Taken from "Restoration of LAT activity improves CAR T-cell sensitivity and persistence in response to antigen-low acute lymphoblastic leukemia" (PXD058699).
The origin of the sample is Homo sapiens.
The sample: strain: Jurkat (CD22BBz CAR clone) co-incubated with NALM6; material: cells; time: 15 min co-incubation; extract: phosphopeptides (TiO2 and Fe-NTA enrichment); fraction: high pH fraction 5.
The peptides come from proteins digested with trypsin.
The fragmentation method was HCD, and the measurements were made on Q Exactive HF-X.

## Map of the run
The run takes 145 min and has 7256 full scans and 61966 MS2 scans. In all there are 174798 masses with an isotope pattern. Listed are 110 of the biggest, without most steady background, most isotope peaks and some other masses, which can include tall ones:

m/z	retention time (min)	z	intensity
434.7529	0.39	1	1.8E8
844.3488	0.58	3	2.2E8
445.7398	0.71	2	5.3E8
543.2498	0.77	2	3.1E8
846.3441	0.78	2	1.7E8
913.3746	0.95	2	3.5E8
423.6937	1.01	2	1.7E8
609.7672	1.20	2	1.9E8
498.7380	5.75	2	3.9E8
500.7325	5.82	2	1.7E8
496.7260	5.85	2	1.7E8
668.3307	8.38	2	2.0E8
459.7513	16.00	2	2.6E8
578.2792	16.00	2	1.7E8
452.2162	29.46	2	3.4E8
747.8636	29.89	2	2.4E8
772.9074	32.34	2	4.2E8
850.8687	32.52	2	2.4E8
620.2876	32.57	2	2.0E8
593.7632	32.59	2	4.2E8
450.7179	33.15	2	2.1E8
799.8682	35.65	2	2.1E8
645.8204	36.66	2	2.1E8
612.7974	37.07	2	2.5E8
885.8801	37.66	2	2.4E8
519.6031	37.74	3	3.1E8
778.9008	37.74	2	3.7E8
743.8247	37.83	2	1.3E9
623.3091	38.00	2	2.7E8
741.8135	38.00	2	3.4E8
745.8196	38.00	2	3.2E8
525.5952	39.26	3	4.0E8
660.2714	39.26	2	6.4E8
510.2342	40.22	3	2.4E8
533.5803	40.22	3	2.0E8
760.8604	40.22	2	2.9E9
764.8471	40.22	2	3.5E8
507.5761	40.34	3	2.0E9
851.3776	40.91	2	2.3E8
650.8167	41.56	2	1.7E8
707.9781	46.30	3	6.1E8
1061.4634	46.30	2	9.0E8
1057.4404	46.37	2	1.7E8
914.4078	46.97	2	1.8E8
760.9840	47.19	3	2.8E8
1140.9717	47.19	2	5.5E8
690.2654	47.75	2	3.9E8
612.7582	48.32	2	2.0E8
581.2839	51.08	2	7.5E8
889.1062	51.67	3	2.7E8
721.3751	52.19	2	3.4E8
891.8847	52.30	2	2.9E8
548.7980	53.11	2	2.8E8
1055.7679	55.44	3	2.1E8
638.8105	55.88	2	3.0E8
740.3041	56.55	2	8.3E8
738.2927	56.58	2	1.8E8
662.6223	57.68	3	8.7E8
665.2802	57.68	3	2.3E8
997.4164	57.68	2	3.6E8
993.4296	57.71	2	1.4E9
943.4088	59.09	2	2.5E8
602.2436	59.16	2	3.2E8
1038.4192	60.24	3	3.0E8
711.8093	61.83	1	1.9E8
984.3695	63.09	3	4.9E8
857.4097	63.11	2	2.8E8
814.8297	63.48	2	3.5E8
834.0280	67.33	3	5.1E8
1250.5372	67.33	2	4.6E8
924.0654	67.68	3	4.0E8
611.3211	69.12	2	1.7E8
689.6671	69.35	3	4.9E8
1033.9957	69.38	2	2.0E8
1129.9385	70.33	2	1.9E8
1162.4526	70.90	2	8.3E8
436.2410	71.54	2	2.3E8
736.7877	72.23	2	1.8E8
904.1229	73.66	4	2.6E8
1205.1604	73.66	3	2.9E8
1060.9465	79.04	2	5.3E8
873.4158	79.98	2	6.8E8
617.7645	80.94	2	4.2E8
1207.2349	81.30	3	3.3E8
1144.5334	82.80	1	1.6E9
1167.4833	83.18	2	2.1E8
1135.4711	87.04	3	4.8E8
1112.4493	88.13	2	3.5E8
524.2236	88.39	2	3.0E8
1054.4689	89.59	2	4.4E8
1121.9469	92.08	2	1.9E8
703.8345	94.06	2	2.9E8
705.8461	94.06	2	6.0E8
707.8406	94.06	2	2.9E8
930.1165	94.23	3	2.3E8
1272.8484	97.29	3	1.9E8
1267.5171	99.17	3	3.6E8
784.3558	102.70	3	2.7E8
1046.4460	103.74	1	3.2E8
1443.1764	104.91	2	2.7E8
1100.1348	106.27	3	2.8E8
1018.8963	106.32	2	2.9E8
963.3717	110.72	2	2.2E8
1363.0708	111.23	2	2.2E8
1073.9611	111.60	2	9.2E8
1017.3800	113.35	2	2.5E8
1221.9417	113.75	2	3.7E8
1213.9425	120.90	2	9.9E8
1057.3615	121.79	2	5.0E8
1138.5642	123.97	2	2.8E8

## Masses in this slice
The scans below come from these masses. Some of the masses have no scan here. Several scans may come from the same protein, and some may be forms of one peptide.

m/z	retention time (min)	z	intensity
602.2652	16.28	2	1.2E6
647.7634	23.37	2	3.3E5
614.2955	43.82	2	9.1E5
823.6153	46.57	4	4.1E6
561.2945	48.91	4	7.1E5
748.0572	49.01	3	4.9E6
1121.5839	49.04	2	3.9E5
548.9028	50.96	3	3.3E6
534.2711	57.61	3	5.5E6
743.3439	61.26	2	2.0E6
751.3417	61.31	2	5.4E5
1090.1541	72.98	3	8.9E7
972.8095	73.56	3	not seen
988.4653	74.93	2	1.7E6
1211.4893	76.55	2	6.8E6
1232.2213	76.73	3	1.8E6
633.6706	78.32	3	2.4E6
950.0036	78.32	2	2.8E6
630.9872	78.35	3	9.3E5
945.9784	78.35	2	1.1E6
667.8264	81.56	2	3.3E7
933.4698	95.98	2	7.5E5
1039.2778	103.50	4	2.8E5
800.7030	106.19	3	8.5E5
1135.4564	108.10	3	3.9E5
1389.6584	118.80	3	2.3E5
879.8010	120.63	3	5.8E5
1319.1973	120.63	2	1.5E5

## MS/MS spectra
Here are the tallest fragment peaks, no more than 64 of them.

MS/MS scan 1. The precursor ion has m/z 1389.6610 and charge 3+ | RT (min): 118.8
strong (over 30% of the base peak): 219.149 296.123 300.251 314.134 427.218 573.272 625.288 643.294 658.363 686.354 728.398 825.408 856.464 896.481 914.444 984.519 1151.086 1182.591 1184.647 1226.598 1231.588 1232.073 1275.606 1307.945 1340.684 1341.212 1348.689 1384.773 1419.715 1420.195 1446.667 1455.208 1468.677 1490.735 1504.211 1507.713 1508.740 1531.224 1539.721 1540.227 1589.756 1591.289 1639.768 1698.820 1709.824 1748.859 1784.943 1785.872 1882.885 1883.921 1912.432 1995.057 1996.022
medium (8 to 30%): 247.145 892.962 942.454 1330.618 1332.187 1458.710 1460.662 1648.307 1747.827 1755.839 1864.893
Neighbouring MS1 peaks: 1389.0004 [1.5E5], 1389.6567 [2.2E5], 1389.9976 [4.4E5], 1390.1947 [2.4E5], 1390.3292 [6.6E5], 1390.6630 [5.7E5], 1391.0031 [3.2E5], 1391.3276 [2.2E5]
First choice: VFPSEITDTVAASTAQSPGM[Oxidation]NLSHSAS[Phospho]SLSLQQAFSELR[Label:13C(6)] [uncertain, 40%]; VFPSEITDTVAASTAQSPGM[Oxidation]NLSHS[Phospho]ASSLSLQQAFSELR[Label:13C(6)] [outside chance, 35%]; VFPSEITDTVAASTAQSPGM[Oxidation]NLSHSASS[Phospho]LSLQQAFSELR[Label:13C(6)] [outside chance, 10%]; none of these [outside chance, 15%]
Protein: Serine/threonine-protein kinase WNK1 (WNK1, Q9H4A3)
Labelled peaks, assuming the first: 219.149: a2, 247.145: b2, 296.123: int(PSE-H2O), 314.134: int(PSE), 427.218: int(PSEI), 643.294: int(PSEITD), 728.398: y6, 856.464: y7, 984.519: y8, 1182.591: y22-H3PO4²⁺, 1184.647: y10, 1231.588: y22²⁺, 1330.618: y24-NH3²⁺, 1384.773: y12, 1419.715: b14, 1455.208: y28-H3PO4²⁺, 1468.677: y27²⁺, 1490.735: b15, 1504.211: y28²⁺, 1531.224: y29-NH3²⁺, 1539.721: y29²⁺, 1540.227: y29²⁺ M+1, 1639.768: y31²⁺, 1648.307: y32-H3PO4²⁺, 1698.820: y33-H3PO4²⁺, 1709.824: y15, 1747.827: y33²⁺, 1755.839: b34²⁺, 1785.872: b18-NH3

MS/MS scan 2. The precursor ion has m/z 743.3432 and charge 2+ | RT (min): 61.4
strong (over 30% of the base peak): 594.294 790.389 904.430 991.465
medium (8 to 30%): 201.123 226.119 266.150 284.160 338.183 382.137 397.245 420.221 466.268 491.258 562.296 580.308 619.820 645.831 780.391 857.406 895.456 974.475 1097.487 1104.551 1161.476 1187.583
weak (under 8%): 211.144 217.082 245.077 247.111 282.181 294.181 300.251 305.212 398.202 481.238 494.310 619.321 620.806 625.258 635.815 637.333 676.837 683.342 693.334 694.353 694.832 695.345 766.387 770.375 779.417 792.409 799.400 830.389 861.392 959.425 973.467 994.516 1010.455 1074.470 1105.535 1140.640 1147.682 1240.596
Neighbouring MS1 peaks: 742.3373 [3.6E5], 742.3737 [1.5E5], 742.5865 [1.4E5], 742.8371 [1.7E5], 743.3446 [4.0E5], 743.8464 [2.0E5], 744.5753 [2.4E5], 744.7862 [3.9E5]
First choice: VTT[Phospho]LSNPMAASASR [secure, 98%]
Protein: Isoform 4 of Myotubularin-related protein 5 (SBF1, O95248-4) (or a close relative)
Labelled peaks: 201.123: b2, 284.160: b3-H3PO4, 382.137: b3, 397.245: b4-H3PO4, 420.221: y4, 491.258: y5, 562.296: y6, 594.294: y12-H3PO4²⁺, 693.334: y7, 694.353: precursor-H3PO4²⁺, 790.389: y8, 904.430: y9, 991.465: y10, 1104.551: y11, 1187.583: y12-H3PO4

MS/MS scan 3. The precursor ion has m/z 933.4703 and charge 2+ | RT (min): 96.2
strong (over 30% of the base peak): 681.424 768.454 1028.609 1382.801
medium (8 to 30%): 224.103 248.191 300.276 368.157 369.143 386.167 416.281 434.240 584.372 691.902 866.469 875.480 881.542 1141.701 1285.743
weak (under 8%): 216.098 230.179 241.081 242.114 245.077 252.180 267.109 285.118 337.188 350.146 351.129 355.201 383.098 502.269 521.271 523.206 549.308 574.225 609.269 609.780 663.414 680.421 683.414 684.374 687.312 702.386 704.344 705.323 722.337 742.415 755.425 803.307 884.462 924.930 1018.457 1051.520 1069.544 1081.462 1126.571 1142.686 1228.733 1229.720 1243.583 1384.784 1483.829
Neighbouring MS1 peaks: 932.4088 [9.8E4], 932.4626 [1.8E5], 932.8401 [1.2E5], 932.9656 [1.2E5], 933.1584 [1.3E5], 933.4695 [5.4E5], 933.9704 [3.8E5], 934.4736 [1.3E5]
First choice: QSS[Phospho]TPGSLFLSPPAPAPK[Label:2H(4)] [probable, 85%]; QS[Phospho]STPGSLFLSPPAPAPK[Label:2H(4)] [outside chance, 5%]; QSST[Phospho]PGSLFLSPPAPAPK[Label:2H(4)] [outside chance, 5%]
Protein: Serine/threonine-protein kinase WNK1 (WNK1, Q9H4A3)
Labelled peaks, assuming the first: 216.098: b2, 224.103: int(PGS-H2O), 230.179: y2-H2O, 242.114: int(PGS), 248.191: y2, 285.118: b3-H3PO4, 337.188: int(PAPA), 355.201: int(PGSL), 383.098: b3, 386.167: b4-H3PO4, 416.281: y4, 434.240: int(PPAPA), 502.269: int(PGSLF), 584.372: y6, 681.424: y7, 691.902: y14²⁺, 768.454: y8, 881.542: y9, 1028.609: y10, 1081.462: b10-NH3, 1141.701: y11, 1228.733: y12, 1285.743: y13, 1382.801: y14, 1483.829: y15

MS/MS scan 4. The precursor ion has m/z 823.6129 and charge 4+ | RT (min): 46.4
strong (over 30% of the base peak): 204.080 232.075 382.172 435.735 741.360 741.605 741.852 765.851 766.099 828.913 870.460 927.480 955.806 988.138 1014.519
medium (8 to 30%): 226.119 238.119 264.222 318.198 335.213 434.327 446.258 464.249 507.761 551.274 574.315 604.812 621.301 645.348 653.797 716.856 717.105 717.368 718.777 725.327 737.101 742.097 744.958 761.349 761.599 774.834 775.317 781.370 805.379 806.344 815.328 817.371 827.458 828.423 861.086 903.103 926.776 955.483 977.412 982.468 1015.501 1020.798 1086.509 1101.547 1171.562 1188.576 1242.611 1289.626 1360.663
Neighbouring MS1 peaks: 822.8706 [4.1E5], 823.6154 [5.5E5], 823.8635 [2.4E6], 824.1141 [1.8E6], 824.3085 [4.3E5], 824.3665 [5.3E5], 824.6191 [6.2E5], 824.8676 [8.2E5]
First choice: C[Carbamidomethyl]APSAGS[Phospho]PAAAVGR[Label:13C(6)]ES[Phospho]PGAAATSSSGPQAQQHR[Label:13C(6)] [favoured, 75%]; C[Carbamidomethyl]APS[Phospho]AGSPAAAVGR[Label:13C(6)]ES[Phospho]PGAAATSSSGPQAQQHR[Label:13C(6)] [outside chance, 20%]; C[Carbamidomethyl]APS[Phospho]AGS[Phospho]PAAAVGR[Label:13C(6)]ESPGAAATSSSGPQAQQHR[Label:13C(6)] [outside chance, 5%]
Protein: 7SK snRNA methylphosphate capping enzyme (MEPCE, Q7L2J0)
Labelled peaks, assuming the first: 204.080: a2, 226.119: int(PQ), 232.075: b2, 318.198: y2, 435.735: y7²⁺, 446.258: y3, 464.249: y8²⁺, 507.761: y9²⁺, 551.274: y10²⁺, 574.315: y4, 621.301: b14-H3PO4²⁺, 645.348: y5, 765.851: y31⁴⁺, 766.099: y31⁴⁺ M+1, 781.370: y23³⁺, 828.913: y17²⁺, 861.086: y26³⁺, 870.460: y7, 927.480: y8, 1014.519: y9, 1020.798: y31³⁺, 1086.509: y21²⁺, 1101.547: y10, 1171.562: y23²⁺, 1188.576: y11, 1242.611: y25²⁺, 1289.626: y12, 1360.663: y13

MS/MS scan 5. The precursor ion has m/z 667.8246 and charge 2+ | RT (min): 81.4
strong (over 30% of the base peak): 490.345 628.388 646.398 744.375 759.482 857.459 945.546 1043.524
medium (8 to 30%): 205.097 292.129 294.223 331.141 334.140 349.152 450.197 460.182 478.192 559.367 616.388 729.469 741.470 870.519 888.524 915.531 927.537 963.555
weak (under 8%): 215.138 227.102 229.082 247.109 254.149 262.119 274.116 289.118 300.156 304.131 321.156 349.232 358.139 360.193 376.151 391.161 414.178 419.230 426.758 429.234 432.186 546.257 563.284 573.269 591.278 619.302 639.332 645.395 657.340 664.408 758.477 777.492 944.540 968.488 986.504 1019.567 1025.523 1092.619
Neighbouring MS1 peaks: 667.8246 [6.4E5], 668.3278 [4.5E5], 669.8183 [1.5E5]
First choice: SGFGEISS[Phospho]PVIR[Label:13C(6)] [secure, 99%]
Protein: Nuclear pore complex protein Nup107 (NUP107, P57740)
Labelled peaks: 205.097: int(GF), 262.119: int(GFG), 274.116: b3-H2O, 292.129: b3, 294.223: y2, 300.156: int(GEI), 321.156: a4, 331.141: b4-H2O, 334.140: int(FGE), 349.152: b4, 391.161: int(GFGE), 429.234: y7²⁺, 450.197: a5, 460.182: b5-H2O, 478.192: b5, 490.345: y4, 559.367: y5-H3PO4, 563.284: a6, 573.269: b6-H2O, 591.278: b6, 639.332: y5-H2O, 646.398: y6-H3PO4, 657.340: y5, 744.375: y6, 759.482: y7-H3PO4, 857.459: y7, 888.524: y8-H3PO4, 945.546: y9-H3PO4, 968.488: y8-H2O, 986.504: y8, 1025.523: y9-H2O, 1043.524: y9, 1092.619: y10-H3PO4

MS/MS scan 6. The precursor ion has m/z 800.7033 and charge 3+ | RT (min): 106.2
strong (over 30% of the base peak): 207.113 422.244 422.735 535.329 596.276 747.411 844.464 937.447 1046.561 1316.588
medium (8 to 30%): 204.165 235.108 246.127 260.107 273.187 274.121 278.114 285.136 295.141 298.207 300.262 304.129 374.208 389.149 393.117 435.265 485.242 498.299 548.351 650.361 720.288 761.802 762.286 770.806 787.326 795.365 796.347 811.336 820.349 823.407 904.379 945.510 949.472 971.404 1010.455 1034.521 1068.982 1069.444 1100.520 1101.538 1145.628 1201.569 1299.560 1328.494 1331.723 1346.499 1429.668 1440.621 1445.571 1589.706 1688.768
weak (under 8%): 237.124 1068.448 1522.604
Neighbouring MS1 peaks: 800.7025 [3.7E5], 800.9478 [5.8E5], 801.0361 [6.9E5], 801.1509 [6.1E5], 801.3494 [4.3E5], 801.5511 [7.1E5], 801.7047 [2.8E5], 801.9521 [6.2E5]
First choice: SFS[Phospho]TGSDLGHWVTTPPDIPGSR[Label:13C(6)] [favoured, 75%]; SFST[Phospho]GSDLGHWVTTPPDIPGSR[Label:13C(6)] [outside chance, 15%]; SFSTGS[Phospho]DLGHWVTTPPDIPGSR[Label:13C(6)] [outside chance, 10%]
Protein: Mitochondrial outer membrane protein SLC25A46 (SLC25A46, Q96AG3)
Labelled peaks, assuming the first: 207.113: a2, 235.108: b2, 304.129: b3-H3PO4, 374.208: y7²⁺, 422.244: y4, 422.735: y8²⁺, 535.329: y5, 650.361: y6, 747.411: y7, 844.464: y8, 945.510: y9, 949.472: y18²⁺, 1034.521: y20-H3PO4²⁺, 1046.561: y10, 1145.628: y11, 1331.723: y12

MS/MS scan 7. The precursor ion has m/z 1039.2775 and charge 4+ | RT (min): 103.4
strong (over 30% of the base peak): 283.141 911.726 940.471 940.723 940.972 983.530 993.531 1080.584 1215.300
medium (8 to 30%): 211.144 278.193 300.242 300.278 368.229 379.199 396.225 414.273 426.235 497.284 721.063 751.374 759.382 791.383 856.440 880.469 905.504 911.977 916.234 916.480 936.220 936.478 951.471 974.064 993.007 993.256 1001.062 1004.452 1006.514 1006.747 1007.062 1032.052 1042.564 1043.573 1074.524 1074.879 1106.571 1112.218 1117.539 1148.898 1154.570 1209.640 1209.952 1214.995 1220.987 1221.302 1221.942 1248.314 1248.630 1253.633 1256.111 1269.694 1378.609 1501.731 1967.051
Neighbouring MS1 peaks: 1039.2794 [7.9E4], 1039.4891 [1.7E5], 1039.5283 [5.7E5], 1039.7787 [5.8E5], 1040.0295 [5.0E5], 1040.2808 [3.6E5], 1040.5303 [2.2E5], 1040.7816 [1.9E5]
First choice: NAPLPSLQNGPNTPNKPSS[Phospho]PPPPQQFVVQHSLFGSPVAK [uncertain, 45%]; NAPLPSLQNGPNT[Phospho]PNKPSSPPPPQQFVVQHSLFGSPVAK [outside chance, 20%]; NAPLPS[Phospho]LQNGPNTPNKPSSPPPPQQFVVQHSLFGSPVAK [outside chance, 15%]; NAPLPSLQNGPNTPNKPS[Phospho]SPPPPQQFVVQHSLFGSPVAK [outside chance, 10%]
Protein: Myocardin-related transcription factor B (MRTFB, Q9ULH7)
Labelled peaks, assuming the first: 283.141: b3, 368.229: a4, 379.199: b4-NH3, 396.225: b4, 414.273: y4, 426.235: int(PSLQ), 905.504: y9, 983.530: y18²⁺, 993.007: y37⁴⁺, 993.256: y37⁴⁺ M+1, 1032.052: y19²⁺, 1042.564: y10, 1043.573: y10 M+1, 1080.584: y20²⁺, 1154.570: y32³⁺, 1253.633: y35³⁺, 1256.111: b24²⁺, 1269.694: y12

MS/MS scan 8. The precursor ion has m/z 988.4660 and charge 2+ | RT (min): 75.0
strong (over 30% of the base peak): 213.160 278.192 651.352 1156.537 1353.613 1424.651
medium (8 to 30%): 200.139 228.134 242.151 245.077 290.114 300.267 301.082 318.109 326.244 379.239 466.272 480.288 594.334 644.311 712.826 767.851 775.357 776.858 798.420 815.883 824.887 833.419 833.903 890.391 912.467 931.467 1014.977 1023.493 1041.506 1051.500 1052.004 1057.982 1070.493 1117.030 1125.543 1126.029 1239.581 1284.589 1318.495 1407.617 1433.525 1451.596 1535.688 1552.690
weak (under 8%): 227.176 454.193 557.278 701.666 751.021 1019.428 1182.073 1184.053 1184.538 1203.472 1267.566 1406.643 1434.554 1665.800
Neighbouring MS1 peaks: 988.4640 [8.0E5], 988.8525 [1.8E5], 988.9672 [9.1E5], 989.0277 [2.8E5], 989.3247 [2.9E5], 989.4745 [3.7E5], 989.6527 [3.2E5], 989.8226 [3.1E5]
First choice: VLLQAS[Phospho]QDENFGNTTPR[Label:13C(6)] [secure, 99%]
Protein: Nuclear pore complex protein Nup107 (NUP107, P57740)
Labelled peaks: 213.160: b2, 227.176: int(LL), 242.151: int(LQ), 245.077: int(DE), 278.192: y2, 326.244: b3, 379.239: y3, 480.288: y4, 594.334: y5, 651.352: y6, 712.826: y13-H3PO4²⁺, 776.858: y14-H3PO4²⁺, 798.420: y7, 912.467: y8, 1023.493: y9-H2O, 1041.506: y9, 1156.537: y10, 1267.566: y11-NH3, 1284.589: y11, 1353.613: y12-H3PO4, 1424.651: y13-H3PO4, 1434.554: y12-NH3, 1451.596: y12, 1665.800: y15-H3PO4

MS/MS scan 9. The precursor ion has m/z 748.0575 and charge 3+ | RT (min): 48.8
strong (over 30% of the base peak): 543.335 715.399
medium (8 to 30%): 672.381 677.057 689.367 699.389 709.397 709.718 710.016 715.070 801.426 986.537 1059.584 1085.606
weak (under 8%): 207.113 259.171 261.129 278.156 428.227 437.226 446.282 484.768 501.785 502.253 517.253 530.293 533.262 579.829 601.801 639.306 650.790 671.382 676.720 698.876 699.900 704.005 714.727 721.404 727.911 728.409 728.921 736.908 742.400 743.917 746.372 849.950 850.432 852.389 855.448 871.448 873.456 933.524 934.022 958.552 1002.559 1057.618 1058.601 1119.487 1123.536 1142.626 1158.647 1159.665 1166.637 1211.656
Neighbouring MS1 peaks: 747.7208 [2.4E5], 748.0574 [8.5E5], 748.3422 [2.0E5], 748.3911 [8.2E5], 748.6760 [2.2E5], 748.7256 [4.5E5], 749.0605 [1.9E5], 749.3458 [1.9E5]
First choice: DR[Label:13C(6)]PVSQPSLVGS[Phospho]K[Label:2H(4)]EEPPPAR[Label:13C(6)] [secure, 99%]
Protein: Serine/threonine-protein kinase WNK1 (WNK1, Q9H4A3)
Labelled peaks: 261.129: b2-NH3, 278.156: b2, 428.227: b8-H2O²⁺, 437.226: b8²⁺, 446.282: y4, 484.768: b9-H2O²⁺, 501.785: y9-H3PO4²⁺, 530.293: y10-H3PO4²⁺, 543.335: y5, 579.829: y11-H3PO4²⁺, 672.381: y6, 689.367: b6, 709.718: y19³⁺, 715.399: precursor-H3PO4³⁺, 728.409: y14-H3PO4²⁺, 736.908: b14-H3PO4²⁺, 801.426: y7, 849.950: b16-H3PO4²⁺, 855.448: b8-H2O, 873.456: b8, 934.022: y18-H3PO4²⁺, 986.537: b9, 1002.559: y9-H3PO4, 1059.584: y10-H3PO4, 1085.606: b10, 1142.626: b11, 1158.647: y11-H3PO4, 1211.656: b12-H3PO4

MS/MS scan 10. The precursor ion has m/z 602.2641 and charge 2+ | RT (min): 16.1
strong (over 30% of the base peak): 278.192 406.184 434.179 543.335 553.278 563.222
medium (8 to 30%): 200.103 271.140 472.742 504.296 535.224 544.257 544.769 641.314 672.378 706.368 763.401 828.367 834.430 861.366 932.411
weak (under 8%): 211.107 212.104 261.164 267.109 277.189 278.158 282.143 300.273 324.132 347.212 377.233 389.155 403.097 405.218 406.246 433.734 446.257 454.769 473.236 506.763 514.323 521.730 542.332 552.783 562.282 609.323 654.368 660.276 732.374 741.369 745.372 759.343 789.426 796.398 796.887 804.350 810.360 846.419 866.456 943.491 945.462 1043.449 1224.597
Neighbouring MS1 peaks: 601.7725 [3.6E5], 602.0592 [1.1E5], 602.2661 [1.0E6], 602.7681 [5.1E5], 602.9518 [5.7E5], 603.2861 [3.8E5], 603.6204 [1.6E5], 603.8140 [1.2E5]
First choice: no reliable match

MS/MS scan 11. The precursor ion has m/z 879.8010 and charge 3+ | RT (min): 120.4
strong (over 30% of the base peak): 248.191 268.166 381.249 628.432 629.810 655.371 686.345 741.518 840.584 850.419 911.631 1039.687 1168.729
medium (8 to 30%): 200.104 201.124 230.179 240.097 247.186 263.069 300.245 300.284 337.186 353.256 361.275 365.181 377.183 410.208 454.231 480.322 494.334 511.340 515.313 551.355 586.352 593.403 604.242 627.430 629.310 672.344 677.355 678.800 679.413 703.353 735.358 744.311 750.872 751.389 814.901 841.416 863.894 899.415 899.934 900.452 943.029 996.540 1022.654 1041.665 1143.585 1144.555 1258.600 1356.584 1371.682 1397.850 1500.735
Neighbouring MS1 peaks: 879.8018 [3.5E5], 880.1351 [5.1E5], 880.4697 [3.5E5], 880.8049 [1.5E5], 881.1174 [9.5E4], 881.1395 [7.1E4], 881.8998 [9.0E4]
First choice: K[Label:2H(4)]EGPVAS[Phospho]PPFM[Oxidation]DLEQAVLPAVIPK[Label:2H(4)] [secure, 99%]
Protein: Serine/threonine-protein kinase WNK1 (WNK1, Q9H4A3)
Labelled peaks: 200.104: int(QA), 230.179: y2-H2O, 248.191: y2, 263.069: int(M[Oxidation]D), 268.166: int(PVA), 361.275: y3, 377.183: b7²⁺, 381.249: int(AVLP), 515.313: b5, 586.352: b6, 604.242: int(PPFM[Oxidation]D), 628.432: y6, 629.810: b12-H3PO4²⁺, 655.371: b7-H3PO4, 678.800: b12²⁺, 686.345: b13-H3PO4²⁺, 741.518: y7, 750.872: b14-H3PO4²⁺, 814.901: b15-H3PO4²⁺, 840.584: y8, 850.419: b16-H3PO4²⁺, 863.894: b15²⁺, 899.415: b16²⁺, 911.631: y9, 943.029: y17²⁺, 996.540: b10-H3PO4, 1022.654: y10-NH3, 1039.687: y10, 1143.585: b11-H3PO4, 1168.729: y11, 1258.600: b12-H3PO4, 1356.584: b12, 1371.682: b13-H3PO4, 1500.735: b14-H3PO4

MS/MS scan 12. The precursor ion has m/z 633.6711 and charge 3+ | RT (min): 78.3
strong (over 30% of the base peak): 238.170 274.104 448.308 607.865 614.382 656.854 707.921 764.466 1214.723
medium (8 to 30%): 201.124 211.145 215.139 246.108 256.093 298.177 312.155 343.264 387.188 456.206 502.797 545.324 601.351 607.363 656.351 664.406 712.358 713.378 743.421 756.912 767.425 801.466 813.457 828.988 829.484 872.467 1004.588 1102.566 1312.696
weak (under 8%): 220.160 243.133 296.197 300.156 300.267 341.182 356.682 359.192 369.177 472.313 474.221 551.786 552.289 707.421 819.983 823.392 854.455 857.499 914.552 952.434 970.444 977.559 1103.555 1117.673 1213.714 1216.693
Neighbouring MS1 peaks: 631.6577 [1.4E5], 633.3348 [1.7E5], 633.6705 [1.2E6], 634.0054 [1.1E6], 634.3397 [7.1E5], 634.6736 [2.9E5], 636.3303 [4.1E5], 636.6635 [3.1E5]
First choice: SGEISLPIK[Label:2H(4)]EEPS[Phospho]PISK[Label:2H(4)] [secure, 99%]
Protein: Myocardin-related transcription factor B (MRTFB, Q9ULH7)
Labelled peaks: 201.124: int(IS), 211.145: int(LP), 215.139: int(EI-CO), 220.160: y2-H2O, 238.170: y2, 243.133: int(EI), 246.108: a3, 256.093: b3-H2O, 274.104: b3, 298.177: int(SLP), 300.156: int(GEI), 343.264: int(PIK[Label:2H(4)]), 356.682: y6²⁺, 359.192: a4, 369.177: b4-H2O, 387.188: b4, 448.308: y4, 456.206: b5-H2O, 474.221: b5, 502.797: y9-H3PO4²⁺, 551.786: y9²⁺, 552.289: y9²⁺ M+1, 601.351: int(PIK[Label:2H(4)]EE), 607.865: y11-H3PO4²⁺, 614.382: y6-H3PO4, 656.854: y11²⁺, 664.406: y12-H3PO4²⁺, 707.921: y13-H3PO4²⁺, 712.358: y6, 743.421: y7-H3PO4, 756.912: y13²⁺, 764.466: y14-H3PO4²⁺, 813.457: y14²⁺, 823.392: y7-H2O, 828.988: y15-H3PO4²⁺, 829.484: y15-H3PO4²⁺ M+1, 857.499: y16-H3PO4²⁺, 872.467: y8-H3PO4, 952.434: y8-H2O, 970.444: y8, 1004.588: y9-H3PO4, 1102.566: y9, 1117.673: y10-H3PO4, 1214.723: y11-H3PO4, 1312.696: y11

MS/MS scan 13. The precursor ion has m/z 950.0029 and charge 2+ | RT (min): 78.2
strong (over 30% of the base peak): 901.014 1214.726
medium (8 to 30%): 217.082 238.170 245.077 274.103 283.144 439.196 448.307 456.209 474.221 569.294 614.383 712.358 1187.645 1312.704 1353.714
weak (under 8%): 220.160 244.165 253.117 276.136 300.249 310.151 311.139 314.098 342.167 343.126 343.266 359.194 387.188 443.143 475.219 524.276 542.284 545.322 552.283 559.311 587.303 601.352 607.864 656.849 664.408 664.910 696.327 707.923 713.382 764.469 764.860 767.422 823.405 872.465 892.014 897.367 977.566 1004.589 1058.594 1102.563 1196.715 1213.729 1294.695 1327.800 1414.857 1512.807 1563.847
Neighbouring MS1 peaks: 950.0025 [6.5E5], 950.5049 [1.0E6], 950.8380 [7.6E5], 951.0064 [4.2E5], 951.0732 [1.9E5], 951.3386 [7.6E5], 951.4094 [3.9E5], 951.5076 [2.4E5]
The same neutral mass as scan 12, in a different charge state and at about the same time. Shared peaks include that scan's b4, b5, y2, y4, y6, y9, y11 and y11²⁺.
First choice: SGEISLPIK[Label:2H(4)]EEPS[Phospho]PISK[Label:2H(4)] [secure, 99%]
Protein: Myocardin-related transcription factor B (MRTFB, Q9ULH7)
Labelled peaks: 220.160: y2-H2O, 238.170: y2, 274.103: b3, 343.266: int(PIK[Label:2H(4)]), 359.194: a4, 387.188: b4, 448.307: y4, 456.209: b5-H2O, 474.221: b5, 559.311: a6, 569.294: b6-H2O, 587.303: b6, 601.352: int(PIK[Label:2H(4)]EE), 607.864: y11-H3PO4²⁺, 614.383: y6-H3PO4, 656.849: y11²⁺, 664.408: y12-H3PO4²⁺, 664.910: y12-H3PO4²⁺ M+1, 707.923: y13-H3PO4²⁺, 712.358: y6, 764.469: y14-H3PO4²⁺, 872.465: y8-H3PO4, 901.014: precursor-H3PO4²⁺, 1004.589: y9-H3PO4, 1058.594: b10, 1102.563: y9, 1187.645: b11, 1214.726: y11-H3PO4, 1294.695: y11-H2O, 1312.704: y11, 1327.800: y12-H3PO4, 1353.714: b13-H3PO4, 1512.807: y13, 1563.847: b15-H3PO4

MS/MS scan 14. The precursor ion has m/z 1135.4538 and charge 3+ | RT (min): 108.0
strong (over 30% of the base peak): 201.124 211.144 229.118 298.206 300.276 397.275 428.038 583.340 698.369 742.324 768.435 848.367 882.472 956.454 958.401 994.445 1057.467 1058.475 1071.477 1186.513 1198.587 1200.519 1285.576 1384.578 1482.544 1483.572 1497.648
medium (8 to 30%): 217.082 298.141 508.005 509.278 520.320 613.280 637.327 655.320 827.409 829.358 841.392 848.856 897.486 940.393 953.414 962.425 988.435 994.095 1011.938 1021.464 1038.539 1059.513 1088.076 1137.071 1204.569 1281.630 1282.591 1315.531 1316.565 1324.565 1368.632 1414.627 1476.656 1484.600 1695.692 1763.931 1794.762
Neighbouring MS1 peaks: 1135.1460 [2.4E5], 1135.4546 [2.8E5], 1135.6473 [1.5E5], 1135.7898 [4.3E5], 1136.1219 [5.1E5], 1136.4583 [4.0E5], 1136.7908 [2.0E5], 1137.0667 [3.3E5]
First choice: VEPISEGESEEVEVT[Phospho]DIS[Phospho]DEDEEDGEVFK[Label:2H(4)] [secure, 99%]
Protein: ETS domain-containing transcription factor ERF (ERF, P50548)
Labelled peaks: 201.124: a2, 211.144: int(PI), 217.082: int(SE), 229.118: b2, 298.206: y2, 397.275: y3, 583.340: y5, 613.280: int(PISEGE), 637.327: b6-H2O, 698.369: y6, 827.409: y7, 841.392: b8, 956.454: y8, 1057.467: b10, 1058.475: b10 M+1, 1071.477: y9, 1186.513: b11, 1200.519: y10, 1285.576: b12, 1384.578: y12-H3PO4, 1414.627: b13, 1482.544: y12, 1483.572: y25²⁺, 1497.648: y13-H3PO4

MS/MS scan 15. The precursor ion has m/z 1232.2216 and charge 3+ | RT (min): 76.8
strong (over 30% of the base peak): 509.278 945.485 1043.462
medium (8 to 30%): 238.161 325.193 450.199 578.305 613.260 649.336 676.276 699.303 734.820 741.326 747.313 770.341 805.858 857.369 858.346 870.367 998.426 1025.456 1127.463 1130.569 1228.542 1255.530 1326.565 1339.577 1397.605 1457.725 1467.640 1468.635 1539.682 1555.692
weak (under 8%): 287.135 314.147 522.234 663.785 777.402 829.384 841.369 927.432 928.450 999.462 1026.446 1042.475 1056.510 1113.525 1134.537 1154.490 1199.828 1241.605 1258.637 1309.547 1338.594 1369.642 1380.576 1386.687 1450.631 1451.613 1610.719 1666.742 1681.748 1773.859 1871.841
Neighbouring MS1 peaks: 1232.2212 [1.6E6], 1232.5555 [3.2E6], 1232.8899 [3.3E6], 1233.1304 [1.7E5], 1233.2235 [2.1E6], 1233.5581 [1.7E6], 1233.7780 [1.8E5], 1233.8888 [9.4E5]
First choice: ASQYYQEQEQAAAAAAAASTQAQQGQPAQAS[Phospho]PSSGR[Label:13C(6)] [secure, 99%]
Protein: Ubiquitin carboxyl-terminal hydrolase MINDY-2 (MINDY2, Q8NBR6)
Labelled peaks: 238.161: y2, 287.135: b3, 314.147: int(QQG), 325.193: y3, 450.199: b4, 509.278: y5, 522.234: y10²⁺, 578.305: y6-H3PO4, 613.260: b5, 649.336: y7-H3PO4, 676.276: y6, 741.326: b6, 747.313: y7, 777.402: y8-H3PO4, 857.369: y8-H2O, 858.346: y8-NH3, 870.367: b7, 945.485: y10-H3PO4, 998.426: b8, 1025.456: y10-H2O, 1026.446: y10-NH3, 1043.462: y10, 1127.463: b9, 1130.569: y12-H3PO4, 1154.490: y11-NH3, 1228.542: y12, 1255.530: b10, 1258.637: y13-H3PO4, 1309.547: b11-NH3, 1326.565: b11, 1338.594: y13-H2O, 1339.577: y13-NH3, 1380.576: b12-NH3, 1386.687: y14-H3PO4, 1397.605: b12, 1450.631: b13-H2O, 1451.613: b13-NH3, 1457.725: y15-H3PO4, 1467.640: y14-NH3, 1468.635: b13, 1539.682: b14, 1555.692: y15, 1610.719: b15, 1666.742: y16-NH3, 1681.748: b16, 1773.859: y18-H3PO4, 1871.841: y18

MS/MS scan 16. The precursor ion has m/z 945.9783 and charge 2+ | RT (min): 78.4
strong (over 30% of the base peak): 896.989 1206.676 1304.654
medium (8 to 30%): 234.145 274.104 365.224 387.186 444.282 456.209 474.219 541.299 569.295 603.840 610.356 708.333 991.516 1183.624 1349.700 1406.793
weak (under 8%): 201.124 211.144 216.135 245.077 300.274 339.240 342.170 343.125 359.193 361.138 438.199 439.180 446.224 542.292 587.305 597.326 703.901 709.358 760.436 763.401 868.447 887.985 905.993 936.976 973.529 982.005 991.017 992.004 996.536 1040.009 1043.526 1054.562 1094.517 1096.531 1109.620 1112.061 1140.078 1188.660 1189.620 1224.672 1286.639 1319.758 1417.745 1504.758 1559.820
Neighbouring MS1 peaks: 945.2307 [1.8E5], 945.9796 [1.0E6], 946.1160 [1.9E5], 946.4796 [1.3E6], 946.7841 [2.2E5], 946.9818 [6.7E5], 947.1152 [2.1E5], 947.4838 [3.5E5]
Compared with scan 13, the neutral mass is about 8.05 Da lighter. Recurring here: that scan's b3, b4, b5 and b6. Shifted by that mass: that scan's y9 to 1094.517, y11 to 1304.654, y13 to 1504.758.
First choice: SGEISLPIKEEPS[Phospho]PISK [secure, 99%]
Protein: Myocardin-related transcription factor B (MRTFB, Q9ULH7)
Labelled peaks: 201.124: int(IS), 211.144: int(LP), 216.135: y2-H2O, 234.145: y2, 274.104: b3, 339.240: int(PIK), 359.193: a4, 387.186: b4, 444.282: y4, 446.224: a5, 456.209: b5-H2O, 474.219: b5, 569.295: b6-H2O, 587.305: b6, 597.326: int(PIKEE), 603.840: y11-H3PO4²⁺, 610.356: y6-H3PO4, 703.901: y13-H3PO4²⁺, 708.333: y6, 760.436: y14-H3PO4²⁺, 868.447: y8-H3PO4, 896.989: precursor-H3PO4²⁺, 936.976: precursor-H2O²⁺, 996.536: y9-H3PO4, 1054.562: b10, 1094.517: y9, 1109.620: y10-H3PO4, 1183.624: b11, 1206.676: y11-H3PO4, 1286.639: y11-H2O, 1304.654: y11, 1319.758: y12-H3PO4, 1349.700: b13-H3PO4, 1406.793: y13-H3PO4, 1417.745: y12, 1504.758: y13, 1559.820: b15-H3PO4

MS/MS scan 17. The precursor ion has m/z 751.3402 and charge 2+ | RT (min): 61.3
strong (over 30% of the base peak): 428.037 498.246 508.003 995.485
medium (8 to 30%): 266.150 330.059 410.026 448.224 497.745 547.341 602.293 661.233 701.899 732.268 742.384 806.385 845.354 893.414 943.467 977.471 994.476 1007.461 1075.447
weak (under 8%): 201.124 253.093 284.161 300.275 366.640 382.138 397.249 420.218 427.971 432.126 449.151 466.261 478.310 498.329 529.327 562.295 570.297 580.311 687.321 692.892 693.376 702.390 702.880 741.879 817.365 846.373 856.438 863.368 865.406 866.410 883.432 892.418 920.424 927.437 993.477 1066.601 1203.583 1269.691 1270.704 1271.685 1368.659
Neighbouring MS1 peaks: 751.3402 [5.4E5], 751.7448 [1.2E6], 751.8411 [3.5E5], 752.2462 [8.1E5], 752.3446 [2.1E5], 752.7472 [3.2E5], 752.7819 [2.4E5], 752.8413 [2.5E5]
Relative to scan 2, the neutral mass is about 15.99 Da heavier. Shared peaks include that scan's b2, b3, y4 and y6. Moved by the same mass: scan 2's y8 to 806.385, y9 to 920.424, y10 to 1007.461.
First choice: VTT[Phospho]LSNPM[Oxidation]AASASR [probable, 90%]
Protein: Isoform 4 of Myotubularin-related protein 5 (SBF1, O95248-4) (or a close relative)
Labelled peaks: 201.124: b2, 284.161: b3-H3PO4, 382.138: b3, 397.249: b4-H3PO4, 420.218: y4, 562.295: y6, 602.293: y12-H3PO4²⁺, 742.384: y8-CH4SO, 806.385: y8, 920.424: y9, 1007.461: y10, 1203.583: y12-H3PO4

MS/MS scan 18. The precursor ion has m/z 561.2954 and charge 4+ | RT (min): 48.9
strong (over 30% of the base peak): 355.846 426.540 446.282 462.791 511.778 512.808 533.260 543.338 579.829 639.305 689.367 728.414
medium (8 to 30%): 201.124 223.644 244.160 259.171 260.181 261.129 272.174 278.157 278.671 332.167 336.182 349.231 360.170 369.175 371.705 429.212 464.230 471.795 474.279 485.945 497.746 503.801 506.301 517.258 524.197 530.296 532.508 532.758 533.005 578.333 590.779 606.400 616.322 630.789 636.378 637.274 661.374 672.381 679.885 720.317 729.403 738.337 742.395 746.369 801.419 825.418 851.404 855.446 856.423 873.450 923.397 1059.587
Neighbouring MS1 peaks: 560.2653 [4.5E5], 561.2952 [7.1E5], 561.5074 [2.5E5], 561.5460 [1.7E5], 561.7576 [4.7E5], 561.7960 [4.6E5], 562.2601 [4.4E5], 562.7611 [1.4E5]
Same neutral mass as scan 9, in a different charge state and at about the same time. Recurring here: that scan's b2, b6, b8, y4, y5, y6 and y7.
First choice: DR[Label:13C(6)]PVSQPSLVGS[Phospho]K[Label:2H(4)]EEPPPAR[Label:13C(6)] [secure, 99%]
Protein: Serine/threonine-protein kinase WNK1 (WNK1, Q9H4A3)
Labelled peaks: 223.644: y4²⁺, 261.129: b2-NH3, 272.174: y5²⁺, 278.157: b2, 336.182: b6-H2O²⁺, 349.231: y3, 446.282: y4, 474.279: b4, 530.296: y10-H3PO4²⁺, 543.338: y5, 579.829: y11-H3PO4²⁺, 636.378: y12-H3PO4²⁺, 661.374: a6, 672.381: y6, 679.885: y13-H3PO4²⁺, 689.367: b6, 728.414: y14-H3PO4²⁺, 801.419: y7, 855.446: b8-H2O, 856.423: b8-NH3, 873.450: b8, 1059.587: y10-H3PO4

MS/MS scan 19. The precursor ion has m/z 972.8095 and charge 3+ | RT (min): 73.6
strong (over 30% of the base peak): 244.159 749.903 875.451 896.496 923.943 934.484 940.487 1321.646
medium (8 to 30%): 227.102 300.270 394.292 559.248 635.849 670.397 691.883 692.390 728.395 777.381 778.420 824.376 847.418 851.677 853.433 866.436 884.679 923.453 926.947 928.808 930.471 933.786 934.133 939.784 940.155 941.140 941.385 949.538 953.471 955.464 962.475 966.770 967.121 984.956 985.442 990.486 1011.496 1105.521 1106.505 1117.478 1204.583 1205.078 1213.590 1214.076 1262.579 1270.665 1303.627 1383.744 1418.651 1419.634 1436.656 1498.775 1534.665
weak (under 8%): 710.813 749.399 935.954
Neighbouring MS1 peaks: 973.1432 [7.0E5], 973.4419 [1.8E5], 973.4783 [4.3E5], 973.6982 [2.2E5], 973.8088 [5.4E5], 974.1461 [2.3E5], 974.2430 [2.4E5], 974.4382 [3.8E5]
First choice: K[Label:2H(4)]EK[Label:2H(4)]PELSEPSHLNGPSS[Phospho]DPEAAFLSR[Label:13C(6)] [outside chance, 20%]; K[Label:2H(4)]EK[Label:2H(4)]PELSEPSHLNGPS[Phospho]SDPEAAFLSR[Label:13C(6)] [outside chance, 15%]; none of these [favoured, 65%]
Protein: Serine/threonine-protein kinase WNK1 (WNK1, Q9H4A3), if the peptide is right
Labelled peaks, assuming the first: 244.159: b2-H2O, 394.292: b3, 635.849: b11²⁺, 670.397: y6, 692.390: b12²⁺, 749.399: b13²⁺, 896.496: y8, 940.155: precursor-H3PO4³⁺, 940.487: precursor-H3PO4³⁺ M+1, 949.538: b8, 953.471: b17²⁺, 967.121: precursor-NH3³⁺, 1270.665: b11, 1321.646: y13-H3PO4, 1383.744: b12, 1419.634: y13

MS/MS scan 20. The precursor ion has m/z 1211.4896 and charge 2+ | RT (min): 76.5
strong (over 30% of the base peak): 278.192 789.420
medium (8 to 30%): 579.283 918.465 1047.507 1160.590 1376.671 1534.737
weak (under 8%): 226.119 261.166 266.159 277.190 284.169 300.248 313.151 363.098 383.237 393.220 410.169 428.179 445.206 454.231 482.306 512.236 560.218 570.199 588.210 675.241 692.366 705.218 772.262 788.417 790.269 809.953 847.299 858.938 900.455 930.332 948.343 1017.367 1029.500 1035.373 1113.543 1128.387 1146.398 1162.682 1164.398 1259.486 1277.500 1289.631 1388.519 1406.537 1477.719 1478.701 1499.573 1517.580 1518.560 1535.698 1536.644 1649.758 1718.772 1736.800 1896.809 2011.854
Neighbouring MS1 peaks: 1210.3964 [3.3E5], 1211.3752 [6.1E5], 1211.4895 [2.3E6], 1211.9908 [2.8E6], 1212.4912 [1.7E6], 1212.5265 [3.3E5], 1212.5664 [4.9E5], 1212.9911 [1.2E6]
First choice: GSVS[Phospho]DC[Carbamidomethyl]SDGTSELEEPLGEDPR[Label:13C(6)] [favoured, 65%]; GS[Phospho]VSDC[Carbamidomethyl]SDGTSELEEPLGEDPR[Label:13C(6)] [outside chance, 30%]
Protein: ETS domain-containing transcription factor ERF (ERF, P50548)
Labelled peaks, assuming the first: 226.119: b3-H2O, 261.166: y2-NH3, 278.192: y2, 313.151: b4-H3PO4, 363.098: int(DC[Carbamidomethyl]S), 393.220: y3, 428.179: b5-H3PO4, 512.236: int(PLGED), 579.283: y5, 588.210: b6-H3PO4, 675.241: b7-H3PO4, 692.366: y6, 789.420: y7, 790.269: b8-H3PO4, 900.455: y8-H2O, 918.465: y8, 948.343: b10-H3PO4, 1029.500: y9-H2O, 1035.373: b11-H3PO4, 1047.507: y9, 1160.590: y10, 1277.500: b13-H3PO4, 1289.631: y11, 1376.671: y12, 1406.537: b14-H3PO4, 1477.719: y13, 1534.737: y14, 1649.758: y15, 1718.772: y16-H2O, 1736.800: y16, 1896.809: y17, 2011.854: y18

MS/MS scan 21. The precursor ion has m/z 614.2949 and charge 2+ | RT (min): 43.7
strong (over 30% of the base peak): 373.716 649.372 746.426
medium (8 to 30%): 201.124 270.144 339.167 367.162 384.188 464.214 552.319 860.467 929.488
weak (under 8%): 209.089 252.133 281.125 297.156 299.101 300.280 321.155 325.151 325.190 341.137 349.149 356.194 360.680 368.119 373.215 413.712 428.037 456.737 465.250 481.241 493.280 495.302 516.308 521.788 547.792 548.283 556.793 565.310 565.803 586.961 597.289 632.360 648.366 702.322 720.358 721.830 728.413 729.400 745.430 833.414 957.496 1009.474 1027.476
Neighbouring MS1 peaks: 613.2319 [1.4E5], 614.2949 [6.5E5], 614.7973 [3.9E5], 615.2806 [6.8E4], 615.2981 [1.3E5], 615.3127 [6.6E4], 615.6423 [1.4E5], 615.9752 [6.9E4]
First choice: SIS[Phospho]NPPGSNLR[Label:13C(6)] [secure, 99%]
Protein: Serine/threonine-protein kinase WNK1 (WNK1, Q9H4A3)
Labelled peaks: 201.124: b2, 252.133: int(PPG), 270.144: b3-H3PO4, 325.190: y6²⁺, 339.167: int(PPGS), 368.119: b3, 373.716: y7²⁺, 384.188: b4-H3PO4, 465.250: y9-H3PO4²⁺, 481.241: b5-H3PO4, 495.302: y4, 521.788: y10-H3PO4²⁺, 552.319: y5, 565.310: precursor-H3PO4²⁺, 649.372: y6, 728.413: y7-H2O, 729.400: y7-NH3, 746.426: y7, 860.467: y8, 929.488: y9-H3PO4

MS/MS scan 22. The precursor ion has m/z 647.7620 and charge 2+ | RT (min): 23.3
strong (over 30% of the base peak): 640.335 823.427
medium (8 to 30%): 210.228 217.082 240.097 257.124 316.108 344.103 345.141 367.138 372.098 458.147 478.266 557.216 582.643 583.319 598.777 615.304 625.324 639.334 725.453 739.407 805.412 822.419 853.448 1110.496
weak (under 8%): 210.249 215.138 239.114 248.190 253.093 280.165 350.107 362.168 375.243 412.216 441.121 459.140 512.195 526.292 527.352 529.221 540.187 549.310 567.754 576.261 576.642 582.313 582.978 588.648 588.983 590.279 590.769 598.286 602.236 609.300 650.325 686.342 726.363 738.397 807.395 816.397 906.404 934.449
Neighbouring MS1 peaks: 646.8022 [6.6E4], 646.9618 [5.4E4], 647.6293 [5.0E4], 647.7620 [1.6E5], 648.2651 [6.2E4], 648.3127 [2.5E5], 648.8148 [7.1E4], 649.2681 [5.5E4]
First choice: NS[Phospho]C[Carbamidomethyl]NVGGGGGGFK[Label:2H(4)] [probable, 90%]
Protein: 7SK snRNA methylphosphate capping enzyme (MEPCE, Q7L2J0)
Labelled peaks: 344.103: b3-H3PO4, 458.147: b4-H3PO4, 526.292: y6, 557.216: b5-H3PO4, 583.319: y7, 598.777: precursor-H3PO4²⁺, 640.335: y8, 739.407: y9, 853.448: y10

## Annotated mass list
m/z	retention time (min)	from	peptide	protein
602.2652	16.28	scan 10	unknown	-
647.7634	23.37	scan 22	NS[Phospho]C[Carbamidomethyl]NVGGGGGGFK[Label:2H(4)]	MEPCE
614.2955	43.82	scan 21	SIS[Phospho]NPPGSNLR[Label:13C(6)]	WNK1
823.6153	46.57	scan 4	C[Carbamidomethyl]APSAGS[Phospho]PAAAVGR[Label:13C(6)]ES[Phospho]PGAAATSSSGPQAQQHR[Label:13C(6)] (site uncertain)	MEPCE
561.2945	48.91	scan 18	DR[Label:13C(6)]PVSQPSLVGS[Phospho]K[Label:2H(4)]EEPPPAR[Label:13C(6)]	WNK1
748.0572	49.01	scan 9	DR[Label:13C(6)]PVSQPSLVGS[Phospho]K[Label:2H(4)]EEPPPAR[Label:13C(6)]	WNK1
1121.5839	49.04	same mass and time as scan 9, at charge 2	DR[Label:13C(6)]PVSQPSLVGS[Phospho]K[Label:2H(4)]EEPPPAR[Label:13C(6)]	WNK1
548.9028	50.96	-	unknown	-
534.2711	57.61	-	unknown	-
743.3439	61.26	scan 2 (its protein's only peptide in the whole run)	VTT[Phospho]LSNPMAASASR	SBF1 (or a close relative) (rests on one peptide)
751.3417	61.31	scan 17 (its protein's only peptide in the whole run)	VTT[Phospho]LSNPM[Oxidation]AASASR	SBF1 (or a close relative) (rests on one peptide)
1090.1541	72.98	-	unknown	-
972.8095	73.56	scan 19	K[Label:2H(4)]EK[Label:2H(4)]PELSEPSHLNGPSS[Phospho]DPEAAFLSR[Label:13C(6)] (only a guess)	WNK1, if the peptide is right
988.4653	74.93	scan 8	VLLQAS[Phospho]QDENFGNTTPR[Label:13C(6)]	NUP107
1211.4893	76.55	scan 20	GSVS[Phospho]DC[Carbamidomethyl]SDGTSELEEPLGEDPR[Label:13C(6)] (site uncertain)	ERF
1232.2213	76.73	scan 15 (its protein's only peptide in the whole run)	ASQYYQEQEQAAAAAAAASTQAQQGQPAQAS[Phospho]PSSGR[Label:13C(6)]	MINDY2 (rests on one peptide)
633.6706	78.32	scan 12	SGEISLPIK[Label:2H(4)]EEPS[Phospho]PISK[Label:2H(4)]	MRTFB
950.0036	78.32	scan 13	SGEISLPIK[Label:2H(4)]EEPS[Phospho]PISK[Label:2H(4)]	MRTFB
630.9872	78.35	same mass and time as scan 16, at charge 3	SGEISLPIKEEPS[Phospho]PISK	MRTFB
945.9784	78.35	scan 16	SGEISLPIKEEPS[Phospho]PISK	MRTFB
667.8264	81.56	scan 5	SGFGEISS[Phospho]PVIR[Label:13C(6)]	NUP107
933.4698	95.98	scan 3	QSS[Phospho]TPGSLFLSPPAPAPK[Label:2H(4)] (site uncertain)	WNK1
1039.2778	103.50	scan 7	NAPLPSLQNGPNTPNKPSS[Phospho]PPPPQQFVVQHSLFGSPVAK (site uncertain)	MRTFB
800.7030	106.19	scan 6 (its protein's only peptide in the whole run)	SFS[Phospho]TGSDLGHWVTTPPDIPGSR[Label:13C(6)] (site uncertain)	SLC25A46 (rests on one peptide)
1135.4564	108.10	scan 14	VEPISEGESEEVEVT[Phospho]DIS[Phospho]DEDEEDGEVFK[Label:2H(4)]	ERF
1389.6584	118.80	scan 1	VFPSEITDTVAASTAQSPGM[Oxidation]NLSHSAS[Phospho]SLSLQQAFSELR[Label:13C(6)] (site uncertain)	WNK1
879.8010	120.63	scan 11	K[Label:2H(4)]EGPVAS[Phospho]PPFM[Oxidation]DLEQAVLPAVIPK[Label:2H(4)]	WNK1
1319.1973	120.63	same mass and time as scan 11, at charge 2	K[Label:2H(4)]EGPVAS[Phospho]PPFM[Oxidation]DLEQAVLPAVIPK[Label:2H(4)]	WNK1

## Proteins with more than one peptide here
- Scans 1, 3, 9, 11, 18 and 21: 5 peptides of Serine/threonine-protein kinase WNK1 (WNK1, Q9H4A3). These scans cover residues 9-26, 163-182, 1273-1311, 1972-1995 and 2370-2380 of its 2382 residues. Scan 19 may belong here too.
- Scans 4 and 22: 2 peptides of 7SK snRNA methylphosphate capping enzyme (MEPCE, Q7L2J0). These scans cover residues 54-86 and 151-163 of its 689 residues.
- Scans 5 and 8: 2 peptides of Nuclear pore complex protein Nup107 (NUP107, P57740). These scans cover residues 4-15 and 32-48 of its 925 residues.
- Scans 7, 12, 13 and 16: 2 peptides of Myocardin-related transcription factor B (MRTFB, Q9ULH7). These scans cover residues 829-867 and 909-925 of its 1088 residues.
- Scans 14 and 20: 2 peptides of ETS domain-containing transcription factor ERF (ERF, P50548). These scans cover residues 184-205 and 427-455 of its 548 residues.